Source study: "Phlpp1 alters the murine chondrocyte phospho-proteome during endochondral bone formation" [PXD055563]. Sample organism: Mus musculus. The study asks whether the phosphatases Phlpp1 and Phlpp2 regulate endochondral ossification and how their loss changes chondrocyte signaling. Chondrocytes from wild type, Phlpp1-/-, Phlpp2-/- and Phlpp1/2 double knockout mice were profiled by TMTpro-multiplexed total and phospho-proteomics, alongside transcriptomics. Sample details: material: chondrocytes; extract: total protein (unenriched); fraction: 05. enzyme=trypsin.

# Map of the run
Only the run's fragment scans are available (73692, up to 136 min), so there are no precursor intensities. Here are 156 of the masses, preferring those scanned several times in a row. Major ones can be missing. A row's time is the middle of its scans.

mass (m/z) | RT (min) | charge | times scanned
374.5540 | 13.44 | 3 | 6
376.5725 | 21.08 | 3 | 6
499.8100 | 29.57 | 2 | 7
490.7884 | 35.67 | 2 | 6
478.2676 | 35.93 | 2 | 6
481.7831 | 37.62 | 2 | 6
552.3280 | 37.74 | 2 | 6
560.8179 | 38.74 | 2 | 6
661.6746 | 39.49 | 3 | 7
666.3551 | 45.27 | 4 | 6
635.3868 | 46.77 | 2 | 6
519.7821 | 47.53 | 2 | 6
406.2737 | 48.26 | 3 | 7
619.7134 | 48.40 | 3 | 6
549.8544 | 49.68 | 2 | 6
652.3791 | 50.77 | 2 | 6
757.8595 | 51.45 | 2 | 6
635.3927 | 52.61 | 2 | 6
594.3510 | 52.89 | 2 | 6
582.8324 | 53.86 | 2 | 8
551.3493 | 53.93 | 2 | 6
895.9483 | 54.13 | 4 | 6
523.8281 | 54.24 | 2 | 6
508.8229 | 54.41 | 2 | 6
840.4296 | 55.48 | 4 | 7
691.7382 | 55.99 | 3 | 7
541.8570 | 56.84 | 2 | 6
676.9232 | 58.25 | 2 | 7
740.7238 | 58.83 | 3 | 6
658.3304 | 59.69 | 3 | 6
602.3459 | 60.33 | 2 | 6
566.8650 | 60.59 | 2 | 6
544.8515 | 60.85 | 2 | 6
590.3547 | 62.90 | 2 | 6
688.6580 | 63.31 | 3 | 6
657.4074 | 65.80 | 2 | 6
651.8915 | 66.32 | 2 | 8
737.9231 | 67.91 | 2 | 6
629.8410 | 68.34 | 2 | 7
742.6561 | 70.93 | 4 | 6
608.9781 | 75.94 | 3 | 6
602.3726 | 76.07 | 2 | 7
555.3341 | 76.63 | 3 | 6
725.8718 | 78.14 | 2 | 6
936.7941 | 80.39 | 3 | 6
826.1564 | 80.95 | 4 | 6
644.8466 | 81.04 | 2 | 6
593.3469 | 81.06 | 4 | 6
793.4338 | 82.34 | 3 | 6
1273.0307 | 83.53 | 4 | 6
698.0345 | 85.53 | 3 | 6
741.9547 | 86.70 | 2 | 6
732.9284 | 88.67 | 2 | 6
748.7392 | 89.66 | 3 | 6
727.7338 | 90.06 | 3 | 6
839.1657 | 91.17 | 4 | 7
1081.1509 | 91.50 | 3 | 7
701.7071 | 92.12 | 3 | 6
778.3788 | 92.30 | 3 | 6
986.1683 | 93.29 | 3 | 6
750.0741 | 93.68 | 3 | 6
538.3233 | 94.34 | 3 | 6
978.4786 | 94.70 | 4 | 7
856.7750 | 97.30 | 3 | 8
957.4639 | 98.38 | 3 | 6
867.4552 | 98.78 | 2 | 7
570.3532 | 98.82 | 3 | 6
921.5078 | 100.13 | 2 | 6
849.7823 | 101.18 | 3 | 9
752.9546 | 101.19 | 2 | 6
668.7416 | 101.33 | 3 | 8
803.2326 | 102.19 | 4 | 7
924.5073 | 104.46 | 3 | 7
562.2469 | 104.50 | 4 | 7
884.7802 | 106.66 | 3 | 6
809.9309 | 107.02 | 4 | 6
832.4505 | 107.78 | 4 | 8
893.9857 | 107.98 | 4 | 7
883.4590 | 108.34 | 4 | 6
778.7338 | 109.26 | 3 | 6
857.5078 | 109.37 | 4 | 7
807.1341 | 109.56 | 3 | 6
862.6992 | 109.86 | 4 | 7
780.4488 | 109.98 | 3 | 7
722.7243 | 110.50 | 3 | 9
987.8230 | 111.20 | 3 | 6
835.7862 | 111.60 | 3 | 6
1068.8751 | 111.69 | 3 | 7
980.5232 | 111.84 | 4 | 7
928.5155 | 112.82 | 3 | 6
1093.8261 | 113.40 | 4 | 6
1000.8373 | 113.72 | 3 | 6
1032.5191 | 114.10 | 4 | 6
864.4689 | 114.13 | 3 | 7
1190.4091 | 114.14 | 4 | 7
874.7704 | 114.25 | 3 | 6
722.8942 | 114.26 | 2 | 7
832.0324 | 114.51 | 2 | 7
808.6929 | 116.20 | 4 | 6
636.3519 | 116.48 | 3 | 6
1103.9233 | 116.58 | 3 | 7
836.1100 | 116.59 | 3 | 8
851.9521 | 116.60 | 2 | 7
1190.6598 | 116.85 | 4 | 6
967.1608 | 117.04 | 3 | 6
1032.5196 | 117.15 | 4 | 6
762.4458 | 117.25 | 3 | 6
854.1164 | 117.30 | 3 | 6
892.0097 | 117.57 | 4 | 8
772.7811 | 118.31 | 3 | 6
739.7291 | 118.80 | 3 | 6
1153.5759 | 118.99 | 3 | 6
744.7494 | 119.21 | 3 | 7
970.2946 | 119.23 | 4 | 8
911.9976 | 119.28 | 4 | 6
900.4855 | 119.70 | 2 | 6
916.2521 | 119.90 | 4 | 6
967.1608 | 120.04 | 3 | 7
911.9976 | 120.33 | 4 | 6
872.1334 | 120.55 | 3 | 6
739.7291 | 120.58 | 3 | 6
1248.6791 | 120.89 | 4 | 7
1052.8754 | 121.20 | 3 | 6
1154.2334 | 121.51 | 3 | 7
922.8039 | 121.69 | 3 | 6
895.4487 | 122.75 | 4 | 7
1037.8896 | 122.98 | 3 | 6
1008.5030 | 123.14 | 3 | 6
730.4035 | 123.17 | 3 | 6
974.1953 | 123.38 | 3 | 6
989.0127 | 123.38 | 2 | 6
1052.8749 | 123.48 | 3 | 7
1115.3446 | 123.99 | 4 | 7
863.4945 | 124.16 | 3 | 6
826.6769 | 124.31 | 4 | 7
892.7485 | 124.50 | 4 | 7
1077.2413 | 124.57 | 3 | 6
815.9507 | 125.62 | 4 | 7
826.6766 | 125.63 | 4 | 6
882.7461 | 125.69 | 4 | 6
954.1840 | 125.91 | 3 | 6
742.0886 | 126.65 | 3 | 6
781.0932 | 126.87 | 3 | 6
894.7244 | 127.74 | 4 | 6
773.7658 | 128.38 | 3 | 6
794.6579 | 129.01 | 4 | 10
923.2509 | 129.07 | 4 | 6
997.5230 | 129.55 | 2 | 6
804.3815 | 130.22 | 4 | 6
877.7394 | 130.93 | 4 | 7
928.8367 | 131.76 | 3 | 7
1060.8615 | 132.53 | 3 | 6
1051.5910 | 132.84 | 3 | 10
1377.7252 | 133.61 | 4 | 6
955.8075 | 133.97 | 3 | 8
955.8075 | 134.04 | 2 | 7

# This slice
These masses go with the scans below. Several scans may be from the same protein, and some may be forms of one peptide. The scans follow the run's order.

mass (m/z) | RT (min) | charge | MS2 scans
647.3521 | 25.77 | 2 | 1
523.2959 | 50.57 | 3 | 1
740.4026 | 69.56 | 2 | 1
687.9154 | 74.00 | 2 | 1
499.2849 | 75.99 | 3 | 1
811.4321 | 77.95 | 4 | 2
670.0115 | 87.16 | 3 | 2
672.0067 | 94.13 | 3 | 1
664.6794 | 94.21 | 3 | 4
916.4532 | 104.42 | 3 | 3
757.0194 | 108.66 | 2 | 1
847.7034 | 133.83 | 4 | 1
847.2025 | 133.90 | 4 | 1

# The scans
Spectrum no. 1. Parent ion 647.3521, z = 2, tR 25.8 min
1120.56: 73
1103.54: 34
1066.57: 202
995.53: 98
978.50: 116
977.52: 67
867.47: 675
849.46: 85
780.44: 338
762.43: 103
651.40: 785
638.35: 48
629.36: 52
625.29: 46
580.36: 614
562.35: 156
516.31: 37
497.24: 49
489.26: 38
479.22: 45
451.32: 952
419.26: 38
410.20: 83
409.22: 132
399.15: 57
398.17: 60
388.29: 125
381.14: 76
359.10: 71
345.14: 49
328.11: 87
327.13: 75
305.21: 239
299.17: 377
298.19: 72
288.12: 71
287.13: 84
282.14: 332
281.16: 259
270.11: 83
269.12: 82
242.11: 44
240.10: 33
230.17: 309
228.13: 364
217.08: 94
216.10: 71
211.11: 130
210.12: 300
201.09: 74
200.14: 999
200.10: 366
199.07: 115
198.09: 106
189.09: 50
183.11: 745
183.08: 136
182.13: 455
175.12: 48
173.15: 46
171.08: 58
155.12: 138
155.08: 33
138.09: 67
Possible peptides:
- QVAQSEAEK[+304.2071] (prob. 99%)
What each peak is:
1120.56: 73 <?>
1103.54: 34 <?>
1066.57: 202 <y7>
995.53: 98 <y6>
978.50: 116 <y6-NH3>
977.52: 67 <y6-H2O>
867.47: 675 <y5>
849.46: 85 <y5-H2O>
780.44: 338 <y4>
762.43: 103 <y4-H2O>
651.40: 785 <y3>
638.35: 48 <prec-H2O(2+)>
629.36: 52 <?>
625.29: 46 <b6-H2O>
580.36: 614 <y2>
562.35: 156 <y2-H2O>
516.31: 37 <?>
497.24: 49 <b5-NH3>
489.26: 38 <y6-H2O(2+)>
479.22: 45 <?>
451.32: 952 <y1>
419.26: 38 <?>
410.20: 83 <b4-NH3>
409.22: 132 <b4-H2O>
399.15: 57 <?>
398.17: 60 <?>
388.29: 125 <?>
381.14: 76 <?>
359.10: 71 <?>
345.14: 49 <QSE internal>
328.11: 87 <?>
327.13: 75 <QSE-H2O internal>
305.21: 239 <tag ion>
299.17: 377 <b3>
298.19: 72 <?>
288.12: 71 <SEA internal>
287.13: 84 <AQS internal>
282.14: 332 <b3-NH3>
281.16: 259 <b3-H2O>
270.11: 83 <SEA-H2O internal>
269.12: 82 <AQS-H2O internal>
242.11: 44 <?>
240.10: 33 <?>
230.17: 309 <?>
228.13: 364 <b2>
217.08: 94 <SE internal>
216.10: 71 <QS internal>
211.11: 130 <b2-NH3>
210.12: 300 <b2-H2O>
201.09: 74 <EA internal>
200.14: 999 <a2>
200.10: 366 <AQ internal>
199.07: 115 <SE-H2O internal>
198.09: 106 <QS-H2O internal>
189.09: 50 <SE-CO internal>
183.11: 745 <?>
183.08: 136 <EA-H2O internal>
182.13: 455 <?>
175.12: 48 <?>
173.15: 46 <?>
171.08: 58 <?>
155.12: 138 <?>
155.08: 33 <?>
138.09: 67 <?>

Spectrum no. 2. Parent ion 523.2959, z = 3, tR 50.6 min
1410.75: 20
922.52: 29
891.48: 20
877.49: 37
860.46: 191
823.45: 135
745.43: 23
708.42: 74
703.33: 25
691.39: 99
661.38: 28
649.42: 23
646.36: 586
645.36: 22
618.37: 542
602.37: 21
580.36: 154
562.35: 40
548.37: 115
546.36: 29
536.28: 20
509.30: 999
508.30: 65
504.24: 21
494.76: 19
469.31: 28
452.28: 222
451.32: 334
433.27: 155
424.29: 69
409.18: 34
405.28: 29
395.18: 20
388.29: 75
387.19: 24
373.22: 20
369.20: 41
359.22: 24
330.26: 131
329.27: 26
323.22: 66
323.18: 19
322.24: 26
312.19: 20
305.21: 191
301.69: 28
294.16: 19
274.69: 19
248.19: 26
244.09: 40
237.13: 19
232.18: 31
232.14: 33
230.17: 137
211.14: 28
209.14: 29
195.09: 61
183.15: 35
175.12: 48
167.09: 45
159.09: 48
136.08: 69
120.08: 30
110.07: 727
Possible peptides:
- [+304.2071]-FGHVDQEK[+304.2071] (prob. 99%)
What each peak is:
1410.75: 20 <?>
922.52: 29 <y5>
891.48: 20 <?>
877.49: 37 <?>
860.46: 191 <b5>
823.45: 135 <y4>
745.43: 23 <b4>
708.42: 74 <y3>
703.33: 25 <?>
691.39: 99 <y3-NH3>
661.38: 28 <?>
649.42: 23 <?>
646.36: 586 <b3>
645.36: 22 <?>
618.37: 542 <a3>
602.37: 21 <?>
580.36: 154 <y2>
562.35: 40 <y2-H2O>
548.37: 115 <?>
546.36: 29 <?>
536.28: 20 <?>
509.30: 999 <b2>
508.30: 65 <?>
504.24: 21 <?>
494.76: 19 <b6(2+)>
469.31: 28 <?>
452.28: 222 <b1>
451.32: 334 <y1>
433.27: 155 <?>
424.29: 69 <a1>
409.18: 34 <GHVD internal>
405.28: 29 <?>
395.18: 20 <?>
388.29: 75 <?>
387.19: 24 <?>
373.22: 20 <b4(2+)>
369.20: 41 <?>
359.22: 24 <?>
330.26: 131 <?>
329.27: 26 <?>
323.22: 66 <?>
323.18: 19 <?>
322.24: 26 <?>
312.19: 20 <?>
305.21: 191 <tag ion>
301.69: 28 <?>
294.16: 19 <GHV internal>
274.69: 19 <?>
248.19: 26 <?>
244.09: 40 <DQ internal>
237.13: 19 <HV internal>
232.18: 31 <?>
232.14: 33 <?>
230.17: 137 <?>
211.14: 28 <?>
209.14: 29 <HV-CO internal>
195.09: 61 <GH internal>
183.15: 35 <?>
175.12: 48 <?>
167.09: 45 <GH-CO internal>
159.09: 48 <?>
136.08: 69 <?>
120.08: 30 <immonium F>
110.07: 727 <immonium H>

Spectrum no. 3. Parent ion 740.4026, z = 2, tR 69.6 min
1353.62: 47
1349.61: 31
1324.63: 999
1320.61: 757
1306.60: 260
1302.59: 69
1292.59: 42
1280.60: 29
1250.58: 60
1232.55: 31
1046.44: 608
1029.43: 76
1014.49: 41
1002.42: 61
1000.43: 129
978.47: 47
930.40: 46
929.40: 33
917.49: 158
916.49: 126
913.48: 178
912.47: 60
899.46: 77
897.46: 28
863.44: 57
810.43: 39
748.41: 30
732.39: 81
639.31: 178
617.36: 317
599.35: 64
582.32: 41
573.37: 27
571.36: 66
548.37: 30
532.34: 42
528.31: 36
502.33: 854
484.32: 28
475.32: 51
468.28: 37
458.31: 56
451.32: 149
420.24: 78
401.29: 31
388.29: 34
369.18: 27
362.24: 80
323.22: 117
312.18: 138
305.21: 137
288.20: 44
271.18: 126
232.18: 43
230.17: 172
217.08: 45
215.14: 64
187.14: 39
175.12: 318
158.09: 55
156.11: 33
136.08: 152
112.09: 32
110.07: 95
Possible peptides:
- [+304.2071]-GLGTDDN[+0.9840]TLIR (prob. 99%)
What each peak is:
1353.62: 47 <?>
1349.61: 31 <?>
1324.63: 999 <?>
1320.61: 757 <?>
1306.60: 260 <?>
1302.59: 69 <?>
1292.59: 42 <?>
1280.60: 29 <?>
1250.58: 60 <?>
1232.55: 31 <?>
1046.44: 608 <?>
1029.43: 76 <?>
1014.49: 41 <?>
1002.42: 61 <?>
1000.43: 129 <?>
978.47: 47 <b7>
930.40: 46 <?>
929.40: 33 <?>
917.49: 158 <?>
916.49: 126 <?>
913.48: 178 <?>
912.47: 60 <?>
899.46: 77 <?>
897.46: 28 <?>
863.44: 57 <b6>
810.43: 39 <?>
748.41: 30 <b5>
732.39: 81 <y6>
639.31: 178 <?>
617.36: 317 <y5>
599.35: 64 <y5-H2O>
582.32: 41 <?>
573.37: 27 <?>
571.36: 66 <?>
548.37: 30 <?>
532.34: 42 <b3>
528.31: 36 <?>
502.33: 854 <y4>
484.32: 28 <y4-H2O>
475.32: 51 <b2>
468.28: 37 <?>
458.31: 56 <?>
451.32: 149 <?>
420.24: 78 <?>
401.29: 31 <y3>
388.29: 34 <?>
369.18: 27 <?>
362.24: 80 <b1>
323.22: 117 <?>
312.18: 138 <?>
305.21: 137 <tag ion>
288.20: 44 <y2>
271.18: 126 <y2-NH3>
232.18: 43 <?>
230.17: 172 <?>
217.08: 45 <?>
215.14: 64 <?>
187.14: 39 <?>
175.12: 318 <y1>
158.09: 55 <y1-NH3>
156.11: 33 <?>
136.08: 152 <?>
112.09: 32 <immonium R-NH3>
110.07: 95 <?>

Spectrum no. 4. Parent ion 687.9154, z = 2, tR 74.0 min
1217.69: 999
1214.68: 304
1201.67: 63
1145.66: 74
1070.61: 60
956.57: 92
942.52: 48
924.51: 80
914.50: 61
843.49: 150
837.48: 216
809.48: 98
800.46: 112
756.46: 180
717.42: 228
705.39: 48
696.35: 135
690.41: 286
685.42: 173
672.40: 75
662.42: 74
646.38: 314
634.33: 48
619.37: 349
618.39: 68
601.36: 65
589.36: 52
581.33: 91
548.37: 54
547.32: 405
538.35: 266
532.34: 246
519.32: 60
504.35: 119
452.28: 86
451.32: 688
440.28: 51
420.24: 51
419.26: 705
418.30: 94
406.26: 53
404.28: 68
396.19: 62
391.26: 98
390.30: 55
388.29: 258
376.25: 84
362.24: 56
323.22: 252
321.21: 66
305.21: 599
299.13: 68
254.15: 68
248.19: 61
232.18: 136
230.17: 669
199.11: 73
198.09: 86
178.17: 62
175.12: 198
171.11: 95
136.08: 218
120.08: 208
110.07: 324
Possible peptides:
- [+304.2071]-NLSAFSK[+304.2071] (prob. 99%)
What each peak is:
1217.69: 999 <?>
1214.68: 304 <?>
1201.67: 63 <?>
1145.66: 74 <?>
1070.61: 60 <?>
956.57: 92 <y6>
942.52: 48 <?>
924.51: 80 <b6>
914.50: 61 <?>
843.49: 150 <y5>
837.48: 216 <b5>
809.48: 98 <a5>
800.46: 112 <?>
756.46: 180 <y4>
717.42: 228 <?>
705.39: 48 <?>
696.35: 135 <?>
690.41: 286 <b4>
685.42: 173 <y3>
672.40: 75 <b4-H2O>
662.42: 74 <a4>
646.38: 314 <?>
634.33: 48 <?>
619.37: 349 <b3>
618.39: 68 <?>
601.36: 65 <b3-H2O>
589.36: 52 <?>
581.33: 91 <?>
548.37: 54 <?>
547.32: 405 <?>
538.35: 266 <y2>
532.34: 246 <b2>
519.32: 60 <?>
504.35: 119 <a2>
452.28: 86 <?>
451.32: 688 <y1>
440.28: 51 <?>
420.24: 51 <?>
419.26: 705 <b1>
418.30: 94 <?>
406.26: 53 <?>
404.28: 68 <?>
396.19: 62 <?>
391.26: 98 <a1>
390.30: 55 <?>
388.29: 258 <?>
376.25: 84 <?>
362.24: 56 <?>
323.22: 252 <?>
321.21: 66 <?>
305.21: 599 <tag ion>
299.13: 68 <?>
254.15: 68 <?>
248.19: 61 <?>
232.18: 136 <?>
230.17: 669 <?>
199.11: 73 <?>
198.09: 86 <?>
178.17: 62 <?>
175.12: 198 <?>
171.11: 95 <?>
136.08: 218 <?>
120.08: 208 <immonium F>
110.07: 324 <?>

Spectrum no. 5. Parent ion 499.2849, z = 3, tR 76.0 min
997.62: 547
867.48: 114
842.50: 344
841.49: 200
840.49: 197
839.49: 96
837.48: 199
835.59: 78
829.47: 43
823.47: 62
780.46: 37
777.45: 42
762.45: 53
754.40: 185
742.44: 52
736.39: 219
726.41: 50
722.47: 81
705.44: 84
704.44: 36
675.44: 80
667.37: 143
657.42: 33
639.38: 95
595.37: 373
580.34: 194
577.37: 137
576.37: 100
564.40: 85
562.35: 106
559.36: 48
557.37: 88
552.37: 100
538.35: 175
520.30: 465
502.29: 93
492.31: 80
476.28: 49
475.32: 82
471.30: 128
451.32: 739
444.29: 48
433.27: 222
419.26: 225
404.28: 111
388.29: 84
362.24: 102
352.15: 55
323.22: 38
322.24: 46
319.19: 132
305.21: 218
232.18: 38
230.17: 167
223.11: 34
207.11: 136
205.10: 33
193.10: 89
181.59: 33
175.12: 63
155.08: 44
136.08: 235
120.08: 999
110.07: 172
Possible peptides:
- [+304.2071]-NTFSFGSK[+304.2071] (prob. 99%)
What each peak is:
997.62: 547 <?>
867.48: 114 <?>
842.50: 344 <?>
841.49: 200 <?>
840.49: 197 <?>
839.49: 96 <?>
837.48: 199 <?>
835.59: 78 <?>
829.47: 43 <y5>
823.47: 62 <?>
780.46: 37 <?>
777.45: 42 <?>
762.45: 53 <?>
754.40: 185 <b4>
742.44: 52 <y4>
736.39: 219 <b4-H2O>
726.41: 50 <a4>
722.47: 81 <?>
705.44: 84 <?>
704.44: 36 <?>
675.44: 80 <?>
667.37: 143 <b3>
657.42: 33 <?>
639.38: 95 <a3>
595.37: 373 <y3>
580.34: 194 <?>
577.37: 137 <y3-H2O>
576.37: 100 <?>
564.40: 85 <?>
562.35: 106 <?>
559.36: 48 <?>
557.37: 88 <?>
552.37: 100 <?>
538.35: 175 <y2>
520.30: 465 <b2>
502.29: 93 <b2-H2O>
492.31: 80 <a2>
476.28: 49 <?>
475.32: 82 <?>
471.30: 128 <?>
451.32: 739 <y1>
444.29: 48 <?>
433.27: 222 <?>
419.26: 225 <b1>
404.28: 111 <?>
388.29: 84 <?>
362.24: 102 <?>
352.15: 55 <?>
323.22: 38 <?>
322.24: 46 <?>
319.19: 132 <?>
305.21: 218 <tag ion>
232.18: 38 <?>
230.17: 167 <?>
223.11: 34 <?>
207.11: 136 <?>
205.10: 33 <FG internal>
193.10: 89 <?>
181.59: 33 <?>
175.12: 63 <?>
155.08: 44 <?>
136.08: 235 <?>
120.08: 999 <immonium F>
110.07: 172 <?>

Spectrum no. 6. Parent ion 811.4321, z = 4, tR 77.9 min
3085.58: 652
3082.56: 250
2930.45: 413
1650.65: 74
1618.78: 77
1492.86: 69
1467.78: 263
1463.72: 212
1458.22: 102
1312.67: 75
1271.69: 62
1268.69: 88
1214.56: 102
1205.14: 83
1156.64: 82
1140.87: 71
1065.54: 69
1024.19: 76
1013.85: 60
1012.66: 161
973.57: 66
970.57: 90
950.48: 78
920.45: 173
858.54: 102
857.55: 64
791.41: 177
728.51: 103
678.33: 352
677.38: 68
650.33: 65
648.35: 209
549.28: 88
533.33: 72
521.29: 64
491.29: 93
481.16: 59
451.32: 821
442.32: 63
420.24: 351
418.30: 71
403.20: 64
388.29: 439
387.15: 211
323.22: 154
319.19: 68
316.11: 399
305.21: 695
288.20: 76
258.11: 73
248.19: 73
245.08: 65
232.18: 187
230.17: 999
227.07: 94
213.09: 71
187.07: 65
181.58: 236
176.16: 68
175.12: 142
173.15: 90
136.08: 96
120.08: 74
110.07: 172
Possible peptides:
- [+304.2071]-DEELEK[+304.2071]DTMDNWDEK[+304.2071]K[+304.2071] via the M+1 peak (prob. 99%)
What each peak is:
3085.58: 652 <?>
3082.56: 250 <?>
2930.45: 413 <?>
1650.65: 74 <?>
1618.78: 77 <?>
1492.86: 69 <?>
1467.78: 263 <b7>
1463.72: 212 <?>
1458.22: 102 <?>
1312.67: 75 <?>
1271.69: 62 <?>
1268.69: 88 <?>
1214.56: 102 <?>
1205.14: 83 <?>
1156.64: 82 <?>
1140.87: 71 <?>
1065.54: 69 <?>
1024.19: 76 <?>
1013.85: 60 <?>
1012.66: 161 <y3>
973.57: 66 <?>
970.57: 90 <?>
950.48: 78 <?>
920.45: 173 <b5>
858.54: 102 <?>
857.55: 64 <?>
791.41: 177 <b4>
728.51: 103 <?>
678.33: 352 <b3>
677.38: 68 <EK[+304.2071]D internal>
650.33: 65 <a3>
648.35: 209 <?>
549.28: 88 <b2>
533.33: 72 <?>
521.29: 64 <a2>
491.29: 93 <?>
481.16: 59 <?>
451.32: 821 <y1>
442.32: 63 <y2(2+)>
420.24: 351 <b1>
418.30: 71 <?>
403.20: 64 <?>
388.29: 439 <?>
387.15: 211 <?>
323.22: 154 <?>
319.19: 68 <?>
316.11: 399 <?>
305.21: 695 <tag ion>
288.20: 76 <?>
258.11: 73 <?>
248.19: 73 <?>
245.08: 65 <?>
232.18: 187 <?>
230.17: 999 <?>
227.07: 94 <?>
213.09: 71 <?>
187.07: 65 <?>
181.58: 236 <?>
176.16: 68 <?>
175.12: 142 <?>
173.15: 90 <?>
136.08: 96 <?>
120.08: 74 <?>
110.07: 172 <?>

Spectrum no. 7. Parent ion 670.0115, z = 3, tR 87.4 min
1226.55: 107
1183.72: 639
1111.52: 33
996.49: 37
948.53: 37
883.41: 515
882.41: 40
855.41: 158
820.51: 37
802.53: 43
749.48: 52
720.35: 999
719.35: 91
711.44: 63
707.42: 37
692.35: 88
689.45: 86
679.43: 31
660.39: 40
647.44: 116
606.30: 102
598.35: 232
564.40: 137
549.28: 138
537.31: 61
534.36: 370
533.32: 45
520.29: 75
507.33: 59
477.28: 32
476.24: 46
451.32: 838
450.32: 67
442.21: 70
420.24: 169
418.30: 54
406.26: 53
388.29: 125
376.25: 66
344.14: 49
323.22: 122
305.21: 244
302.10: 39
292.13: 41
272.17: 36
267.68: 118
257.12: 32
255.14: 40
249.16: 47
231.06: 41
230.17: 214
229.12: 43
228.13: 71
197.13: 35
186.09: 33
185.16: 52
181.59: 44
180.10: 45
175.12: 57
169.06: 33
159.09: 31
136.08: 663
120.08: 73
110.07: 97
Possible peptides:
- [+304.2071]-DEGNYLDDALM[+15.9949]K[+304.2071] (prob. 99%)
What each peak is:
1226.55: 107 <b8>
1183.72: 639 <?>
1111.52: 33 <b7>
996.49: 37 <b6>
948.53: 37 <y6-CH4SO>
883.41: 515 <b5>
882.41: 40 <?>
855.41: 158 <a5>
820.51: 37 <?>
802.53: 43 <?>
749.48: 52 <?>
720.35: 999 <b4>
719.35: 91 <?>
711.44: 63 <y3>
707.42: 37 <?>
692.35: 88 <a4>
689.45: 86 <?>
679.43: 31 <?>
660.39: 40 <?>
647.44: 116 <y3-CH4SO>
606.30: 102 <b3>
598.35: 232 <y2>
564.40: 137 <?>
549.28: 138 <b2>
537.31: 61 <?>
534.36: 370 <y2-CH4SO>
533.32: 45 <?>
520.29: 75 <?>
507.33: 59 <?>
477.28: 32 <?>
476.24: 46 <?>
451.32: 838 <y1>
450.32: 67 <?>
442.21: 70 <?>
420.24: 169 <b1>
418.30: 54 <?>
406.26: 53 <?>
388.29: 125 <?>
376.25: 66 <?>
344.14: 49 <LDD internal>
323.22: 122 <?>
305.21: 244 <tag ion>
302.10: 39 <DDA internal>
292.13: 41 <?>
272.17: 36 <?>
267.68: 118 <?>
257.12: 32 <?>
255.14: 40 <?>
249.16: 47 <?>
231.06: 41 <DD internal>
230.17: 214 <?>
229.12: 43 <LD internal>
228.13: 71 <?>
197.13: 35 <?>
186.09: 33 <?>
185.16: 52 <?>
181.59: 44 <?>
180.10: 45 <?>
175.12: 57 <?>
169.06: 33 <?>
159.09: 31 <?>
136.08: 663 <immonium Y>
120.08: 73 <?>
110.07: 97 <?>

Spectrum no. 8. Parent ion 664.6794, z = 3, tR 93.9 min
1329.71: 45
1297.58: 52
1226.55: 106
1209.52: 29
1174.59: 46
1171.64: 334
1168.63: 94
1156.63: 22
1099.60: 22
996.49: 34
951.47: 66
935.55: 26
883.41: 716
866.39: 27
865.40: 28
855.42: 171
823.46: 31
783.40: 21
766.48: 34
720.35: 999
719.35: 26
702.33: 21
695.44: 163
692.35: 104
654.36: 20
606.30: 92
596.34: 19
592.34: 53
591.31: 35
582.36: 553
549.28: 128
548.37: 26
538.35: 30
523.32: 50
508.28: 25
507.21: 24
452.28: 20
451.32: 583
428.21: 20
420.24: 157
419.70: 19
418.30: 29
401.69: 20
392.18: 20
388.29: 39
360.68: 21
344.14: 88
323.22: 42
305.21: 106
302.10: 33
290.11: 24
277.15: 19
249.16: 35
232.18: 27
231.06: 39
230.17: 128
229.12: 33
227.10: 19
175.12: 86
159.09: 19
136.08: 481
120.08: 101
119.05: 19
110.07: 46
Against scan 7, the neutral mass is about 16.00 Da lighter. Recurring here: that scan's b1, b2, b3, b4, b5, b6, b8 and y1. Moved by the same mass: scan 7's y2 to 582.36, y3 to 695.44.
Possible peptides:
- [+304.2071]-DEGNYLDDALMK[+304.2071] (prob. 99%)
What each peak is:
1329.71: 45 <?>
1297.58: 52 <b9>
1226.55: 106 <b8>
1209.52: 29 <b8-NH3>
1174.59: 46 <?>
1171.64: 334 <?>
1168.63: 94 <?>
1156.63: 22 <?>
1099.60: 22 <?>
996.49: 34 <b6>
951.47: 66 <?>
935.55: 26 <?>
883.41: 716 <b5>
866.39: 27 <b5-NH3>
865.40: 28 <b5-H2O>
855.42: 171 <a5>
823.46: 31 <?>
783.40: 21 <?>
766.48: 34 <y4>
720.35: 999 <b4>
719.35: 26 <?>
702.33: 21 <b4-H2O>
695.44: 163 <y3>
692.35: 104 <a4>
654.36: 20 <?>
606.30: 92 <b3>
596.34: 19 <?>
592.34: 53 <?>
591.31: 35 <?>
582.36: 553 <y2>
549.28: 128 <b2>
548.37: 26 <?>
538.35: 30 <?>
523.32: 50 <?>
508.28: 25 <?>
507.21: 24 <YLDD internal>
452.28: 20 <?>
451.32: 583 <y1>
428.21: 20 <?>
420.24: 157 <b1>
419.70: 19 <?>
418.30: 29 <?>
401.69: 20 <?>
392.18: 20 <YLD internal>
388.29: 39 <?>
360.68: 21 <?>
344.14: 88 <LDD internal>
323.22: 42 <?>
305.21: 106 <tag ion>
302.10: 33 <DDA internal>
290.11: 24 <?>
277.15: 19 <YL internal>
249.16: 35 <YL-CO internal>
232.18: 27 <?>
231.06: 39 <DD internal>
230.17: 128 <?>
229.12: 33 <LD internal>
227.10: 19 <?>
175.12: 86 <?>
159.09: 19 <?>
136.08: 481 <immonium Y>
120.08: 101 <?>
119.05: 19 <?>
110.07: 46 <?>

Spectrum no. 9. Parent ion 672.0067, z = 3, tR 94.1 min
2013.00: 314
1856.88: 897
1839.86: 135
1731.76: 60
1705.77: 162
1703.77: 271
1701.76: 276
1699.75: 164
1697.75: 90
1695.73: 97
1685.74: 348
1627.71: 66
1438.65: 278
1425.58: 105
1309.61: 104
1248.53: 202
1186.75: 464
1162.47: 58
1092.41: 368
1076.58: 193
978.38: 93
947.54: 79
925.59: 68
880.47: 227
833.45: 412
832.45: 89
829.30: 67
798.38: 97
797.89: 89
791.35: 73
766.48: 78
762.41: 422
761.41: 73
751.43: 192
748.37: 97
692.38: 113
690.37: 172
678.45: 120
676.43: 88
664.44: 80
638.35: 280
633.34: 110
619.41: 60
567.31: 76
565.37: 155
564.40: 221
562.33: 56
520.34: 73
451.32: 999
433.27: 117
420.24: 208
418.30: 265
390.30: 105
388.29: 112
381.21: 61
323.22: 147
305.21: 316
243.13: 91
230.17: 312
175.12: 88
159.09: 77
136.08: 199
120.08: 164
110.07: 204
Possible peptides: no peptide assigned

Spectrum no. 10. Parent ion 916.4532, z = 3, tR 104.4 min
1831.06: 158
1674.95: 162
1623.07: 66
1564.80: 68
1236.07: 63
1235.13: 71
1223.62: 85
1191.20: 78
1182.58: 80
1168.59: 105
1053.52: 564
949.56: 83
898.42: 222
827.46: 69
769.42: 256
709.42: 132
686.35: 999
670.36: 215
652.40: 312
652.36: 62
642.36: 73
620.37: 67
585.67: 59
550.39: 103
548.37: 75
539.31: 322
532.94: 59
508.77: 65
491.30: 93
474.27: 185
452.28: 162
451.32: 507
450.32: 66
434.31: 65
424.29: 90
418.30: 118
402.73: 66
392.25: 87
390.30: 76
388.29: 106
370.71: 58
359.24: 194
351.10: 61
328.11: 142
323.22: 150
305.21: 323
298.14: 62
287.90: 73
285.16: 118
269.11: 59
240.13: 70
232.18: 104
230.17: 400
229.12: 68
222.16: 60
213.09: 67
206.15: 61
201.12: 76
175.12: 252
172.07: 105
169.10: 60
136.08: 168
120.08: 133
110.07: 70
Possible peptides:
- [+304.2071]-SFLGNDDIGNLDGQVPDPDDLAR (prob. 99%)
What each peak is:
1831.06: 158 <?>
1674.95: 162 <?>
1623.07: 66 <?>
1564.80: 68 <?>
1236.07: 63 <?>
1235.13: 71 <?>
1223.62: 85 <b9>
1191.20: 78 <?>
1182.58: 80 <y11>
1168.59: 105 <?>
1053.52: 564 <b7>
949.56: 83 <?>
898.42: 222 <y8>
827.46: 69 <?>
769.42: 256 <?>
709.42: 132 <b4>
686.35: 999 <y6>
670.36: 215 <?>
652.40: 312 <b3>
652.36: 62 <?>
642.36: 73 <?>
620.37: 67 <?>
585.67: 59 <?>
550.39: 103 <?>
548.37: 75 <?>
539.31: 322 <b2>
532.94: 59 <?>
508.77: 65 <?>
491.30: 93 <?>
474.27: 185 <y4>
452.28: 162 <?>
451.32: 507 <?>
450.32: 66 <?>
434.31: 65 <?>
424.29: 90 <?>
418.30: 118 <?>
402.73: 66 <?>
392.25: 87 <b1>
390.30: 76 <?>
388.29: 106 <?>
370.71: 58 <?>
359.24: 194 <y3>
351.10: 61 <?>
328.11: 142 <DPD internal>
323.22: 150 <?>
305.21: 323 <tag ion>
298.14: 62 <?>
287.90: 73 <?>
285.16: 118 <LGN internal>
269.11: 59 <?>
240.13: 70 <?>
232.18: 104 <?>
230.17: 400 <?>
229.12: 68 <?>
222.16: 60 <?>
213.09: 67 <?>
206.15: 61 <?>
201.12: 76 <?>
175.12: 252 <y1>
172.07: 105 <?>
169.10: 60 <?>
136.08: 168 <?>
120.08: 133 <immonium F>
110.07: 70 <?>

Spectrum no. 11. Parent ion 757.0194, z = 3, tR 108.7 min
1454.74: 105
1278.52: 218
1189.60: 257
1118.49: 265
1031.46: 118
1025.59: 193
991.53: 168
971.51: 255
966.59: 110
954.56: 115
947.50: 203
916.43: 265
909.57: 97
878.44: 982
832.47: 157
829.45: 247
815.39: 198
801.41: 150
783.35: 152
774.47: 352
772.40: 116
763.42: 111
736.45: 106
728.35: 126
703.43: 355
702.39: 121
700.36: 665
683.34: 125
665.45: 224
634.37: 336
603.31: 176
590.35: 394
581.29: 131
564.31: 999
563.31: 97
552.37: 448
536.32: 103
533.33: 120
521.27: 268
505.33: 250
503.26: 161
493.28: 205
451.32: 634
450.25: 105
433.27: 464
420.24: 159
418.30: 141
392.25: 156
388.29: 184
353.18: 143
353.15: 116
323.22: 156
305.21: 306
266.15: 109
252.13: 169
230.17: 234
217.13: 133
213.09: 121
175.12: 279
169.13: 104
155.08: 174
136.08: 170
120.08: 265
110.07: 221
Possible peptides:
- [+304.2071]-SLEEDIC[+57.0215]SDTSFMFQR (prob. 99%)
What each peak is:
1454.74: 105 <?>
1278.52: 218 <y10>
1189.60: 257 <?>
1118.49: 265 <y9>
1031.46: 118 <y8>
1025.59: 193 <?>
991.53: 168 <b6>
971.51: 255 <?>
966.59: 110 <?>
954.56: 115 <?>
947.50: 203 <?>
916.43: 265 <y7>
909.57: 97 <?>
878.44: 982 <b5>
832.47: 157 <?>
829.45: 247 <?>
815.39: 198 <y6>
801.41: 150 <?>
783.35: 152 <?>
774.47: 352 <?>
772.40: 116 <?>
763.42: 111 <b4>
736.45: 106 <?>
728.35: 126 <y5>
703.43: 355 <?>
702.39: 121 <?>
700.36: 665 <?>
683.34: 125 <?>
665.45: 224 <?>
634.37: 336 <b3>
603.31: 176 <?>
590.35: 394 <?>
581.29: 131 <y4>
564.31: 999 <?>
563.31: 97 <?>
552.37: 448 <?>
536.32: 103 <?>
533.33: 120 <?>
521.27: 268 <?>
505.33: 250 <b2>
503.26: 161 <?>
493.28: 205 <?>
451.32: 634 <?>
450.25: 105 <y3>
433.27: 464 <?>
420.24: 159 <?>
418.30: 141 <?>
392.25: 156 <b1>
388.29: 184 <?>
353.18: 143 <?>
353.15: 116 <?>
323.22: 156 <?>
305.21: 306 <tag ion>
266.15: 109 <?>
252.13: 169 <?>
230.17: 234 <?>
217.13: 133 <?>
213.09: 121 <?>
175.12: 279 <y1>
169.13: 104 <?>
155.08: 174 <?>
136.08: 170 <?>
120.08: 265 <immonium F>
110.07: 221 <?>
Another precursor seems to contribute: [+304.2071]-DLGLEDNQLGPFLTK[+304.2071] [z=3] - y1 at 451.32, b2 at 533.33, y2 at 552.37, b3 at 590.35, y3 at 665.45, b4 at 703.43, b5 at 832.47, y5 at 909.57, b6 at 947.50, y6 at 966.59, b8 at 1189.60

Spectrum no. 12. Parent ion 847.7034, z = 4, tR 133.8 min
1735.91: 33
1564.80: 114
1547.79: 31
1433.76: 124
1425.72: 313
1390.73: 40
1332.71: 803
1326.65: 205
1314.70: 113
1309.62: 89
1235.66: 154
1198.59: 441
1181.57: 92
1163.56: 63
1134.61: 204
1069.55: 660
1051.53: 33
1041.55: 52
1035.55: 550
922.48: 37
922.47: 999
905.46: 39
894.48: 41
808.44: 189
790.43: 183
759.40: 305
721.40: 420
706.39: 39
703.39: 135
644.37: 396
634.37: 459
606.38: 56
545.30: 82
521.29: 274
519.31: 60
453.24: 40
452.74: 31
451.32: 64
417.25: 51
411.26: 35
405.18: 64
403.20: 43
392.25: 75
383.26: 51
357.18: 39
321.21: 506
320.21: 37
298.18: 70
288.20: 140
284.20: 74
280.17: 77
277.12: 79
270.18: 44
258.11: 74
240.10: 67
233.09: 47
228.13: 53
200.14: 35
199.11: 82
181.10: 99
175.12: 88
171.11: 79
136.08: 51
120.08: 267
Possible peptides:
- [+304.2071]-SELSSNFEQVILGLMTPTVLYDVQELR via the M+2 peak (prob. 99%)
What each peak is:
1735.91: 33 <?>
1564.80: 114 <y13>
1547.79: 31 <?>
1433.76: 124 <y12>
1425.72: 313 <b10>
1390.73: 40 <?>
1332.71: 803 <y11>
1326.65: 205 <b9>
1314.70: 113 <y11-H2O>
1309.62: 89 <b9-NH3>
1235.66: 154 <y10>
1198.59: 441 <b8>
1181.57: 92 <b8-NH3>
1163.56: 63 <?>
1134.61: 204 <y9>
1069.55: 660 <b7>
1051.53: 33 <b7-H2O>
1041.55: 52 <a7>
1035.55: 550 <y8>
922.48: 37 <b6>
922.47: 999 <y7>
905.46: 39 <?>
894.48: 41 <a6>
808.44: 189 <b5>
790.43: 183 <b5-H2O>
759.40: 305 <y6>
721.40: 420 <b4>
706.39: 39 <?>
703.39: 135 <b4-H2O>
644.37: 396 <y5>
634.37: 459 <b3>
606.38: 56 <a3>
545.30: 82 <y4>
521.29: 274 <b2>
519.31: 60 <?>
453.24: 40 <?>
452.74: 31 <?>
451.32: 64 <?>
417.25: 51 <y3>
411.26: 35 <PTVL internal>
405.18: 64 <FEQ internal>
403.20: 43 <GLMT internal>
392.25: 75 <b1>
383.26: 51 <VILG internal>
357.18: 39 <EQV internal>
321.21: 506 <?>
320.21: 37 <?>
298.18: 70 <PTV internal>
288.20: 140 <y2>
284.20: 74 <ILG internal>
280.17: 77 <PTV-H2O internal>
277.12: 79 <FE internal>
270.18: 44 <?>
258.11: 74 <EQ internal>
240.10: 67 <EQ-H2O internal>
233.09: 47 <MT internal>
228.13: 53 <QV internal>
200.14: 35 <QV-CO internal>
199.11: 82 <TP internal>
181.10: 99 <TP-H2O internal>
175.12: 88 <y1>
171.11: 79 <LG internal>
136.08: 51 <immonium Y>
120.08: 267 <immonium F>

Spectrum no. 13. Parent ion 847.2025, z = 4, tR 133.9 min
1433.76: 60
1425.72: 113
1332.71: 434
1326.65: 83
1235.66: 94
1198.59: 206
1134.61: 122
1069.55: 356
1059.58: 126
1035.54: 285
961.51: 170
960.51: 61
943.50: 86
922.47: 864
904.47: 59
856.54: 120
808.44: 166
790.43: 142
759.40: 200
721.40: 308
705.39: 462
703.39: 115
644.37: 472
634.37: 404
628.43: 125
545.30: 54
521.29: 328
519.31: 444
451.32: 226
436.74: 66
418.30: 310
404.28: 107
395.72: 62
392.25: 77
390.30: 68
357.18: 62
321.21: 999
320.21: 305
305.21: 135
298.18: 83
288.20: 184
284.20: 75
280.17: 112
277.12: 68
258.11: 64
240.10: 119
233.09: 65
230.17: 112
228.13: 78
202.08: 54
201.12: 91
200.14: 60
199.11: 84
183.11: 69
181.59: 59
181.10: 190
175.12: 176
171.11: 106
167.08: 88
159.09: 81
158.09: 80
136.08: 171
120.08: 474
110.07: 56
Possible peptides:
- [+304.2071]-SELSSNFEQVILGLMTPTVLYDVQELR (prob. 99%)
What each peak is:
1433.76: 60 <y12>
1425.72: 113 <b10>
1332.71: 434 <y11>
1326.65: 83 <b9>
1235.66: 94 <y10>
1198.59: 206 <b8>
1134.61: 122 <y9>
1069.55: 356 <b7>
1059.58: 126 <?>
1035.54: 285 <y8>
961.51: 170 <?>
960.51: 61 <?>
943.50: 86 <?>
922.47: 864 <b6>
904.47: 59 <b6-H2O>
856.54: 120 <?>
808.44: 166 <b5>
790.43: 142 <b5-H2O>
759.40: 200 <y6>
721.40: 308 <b4>
705.39: 462 <?>
703.39: 115 <b4-H2O>
644.37: 472 <y5>
634.37: 404 <b3>
628.43: 125 <?>
545.30: 54 <y4>
521.29: 328 <b2>
519.31: 444 <?>
451.32: 226 <?>
436.74: 66 <?>
418.30: 310 <?>
404.28: 107 <?>
395.72: 62 <?>
392.25: 77 <b1>
390.30: 68 <?>
357.18: 62 <EQV internal>
321.21: 999 <?>
320.21: 305 <?>
305.21: 135 <tag ion>
298.18: 83 <PTV internal>
288.20: 184 <y2>
284.20: 75 <ILG internal>
280.17: 112 <PTV-H2O internal>
277.12: 68 <FE internal>
258.11: 64 <EQ internal>
240.10: 119 <EQ-H2O internal>
233.09: 65 <MT internal>
230.17: 112 <?>
228.13: 78 <QV internal>
202.08: 54 <SN internal>
201.12: 91 <LS internal>
200.14: 60 <QV-CO internal>
199.11: 84 <TP internal>
183.11: 69 <LS-H2O internal>
181.59: 59 <?>
181.10: 190 <TP-H2O internal>
175.12: 176 <y1>
171.11: 106 <LG internal>
167.08: 88 <?>
159.09: 81 <?>
158.09: 80 <y1-NH3>
136.08: 171 <immonium Y>
120.08: 474 <immonium F>
110.07: 56 <?>

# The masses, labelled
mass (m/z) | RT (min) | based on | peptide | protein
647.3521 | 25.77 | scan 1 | QVAQSEAEK[+304.2071] | Zc3h15
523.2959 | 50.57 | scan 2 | [+304.2071]-FGHVDQEK[+304.2071] | Ranbp2
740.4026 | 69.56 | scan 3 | [+304.2071]-GLGTDDN[+0.9840]TLIR | Anxa4
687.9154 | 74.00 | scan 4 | [+304.2071]-NLSAFSK[+304.2071] | Ranbp2
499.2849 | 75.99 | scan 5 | [+304.2071]-NTFSFGSK[+304.2071] | Ranbp2
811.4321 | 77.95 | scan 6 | [+304.2071]-DEELEK[+304.2071]DTMDNWDEK[+304.2071]K[+304.2071] via the M+1 peak | Zc3h15
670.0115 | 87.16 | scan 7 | [+304.2071]-DEGNYLDDALM[+15.9949]K[+304.2071] | Anxa4
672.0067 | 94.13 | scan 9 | not assigned | -
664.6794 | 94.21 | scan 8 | [+304.2071]-DEGNYLDDALMK[+304.2071] | Anxa4
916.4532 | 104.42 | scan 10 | [+304.2071]-SFLGNDDIGNLDGQVPDPDDLAR | Ranbp2
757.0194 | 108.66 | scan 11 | [+304.2071]-SLEEDIC[+57.0215]SDTSFMFQR | Anxa4
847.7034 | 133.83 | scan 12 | [+304.2071]-SELSSNFEQVILGLMTPTVLYDVQELR via the M+2 peak | Anxa4
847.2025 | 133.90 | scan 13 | [+304.2071]-SELSSNFEQVILGLMTPTVLYDVQELR | Anxa4

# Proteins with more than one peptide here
- Scans 1 and 6: 2 peptides of Zinc finger CCCH domain-containing protein 15 (Zc3h15, Q3TIV5). These scans cover residues 59-67 and 142-157 of its 426 residues.
- Scans 2, 4, 5 and 10: 4 peptides of E3 SUMO-protein ligase RanBP2 (Ranbp2, Q9ERU9). These scans cover residues 399-421, 1095-1102, 1696-1703 and 2433-2439 of its 3053 residues.
- Scans 3, 7, 8, 11, 12 and 13: 4 peptides of Annexin A4 (Anxa4, P97429). These scans cover residues 70-96, 135-150, 161-172 and 260-270 of its 319 residues.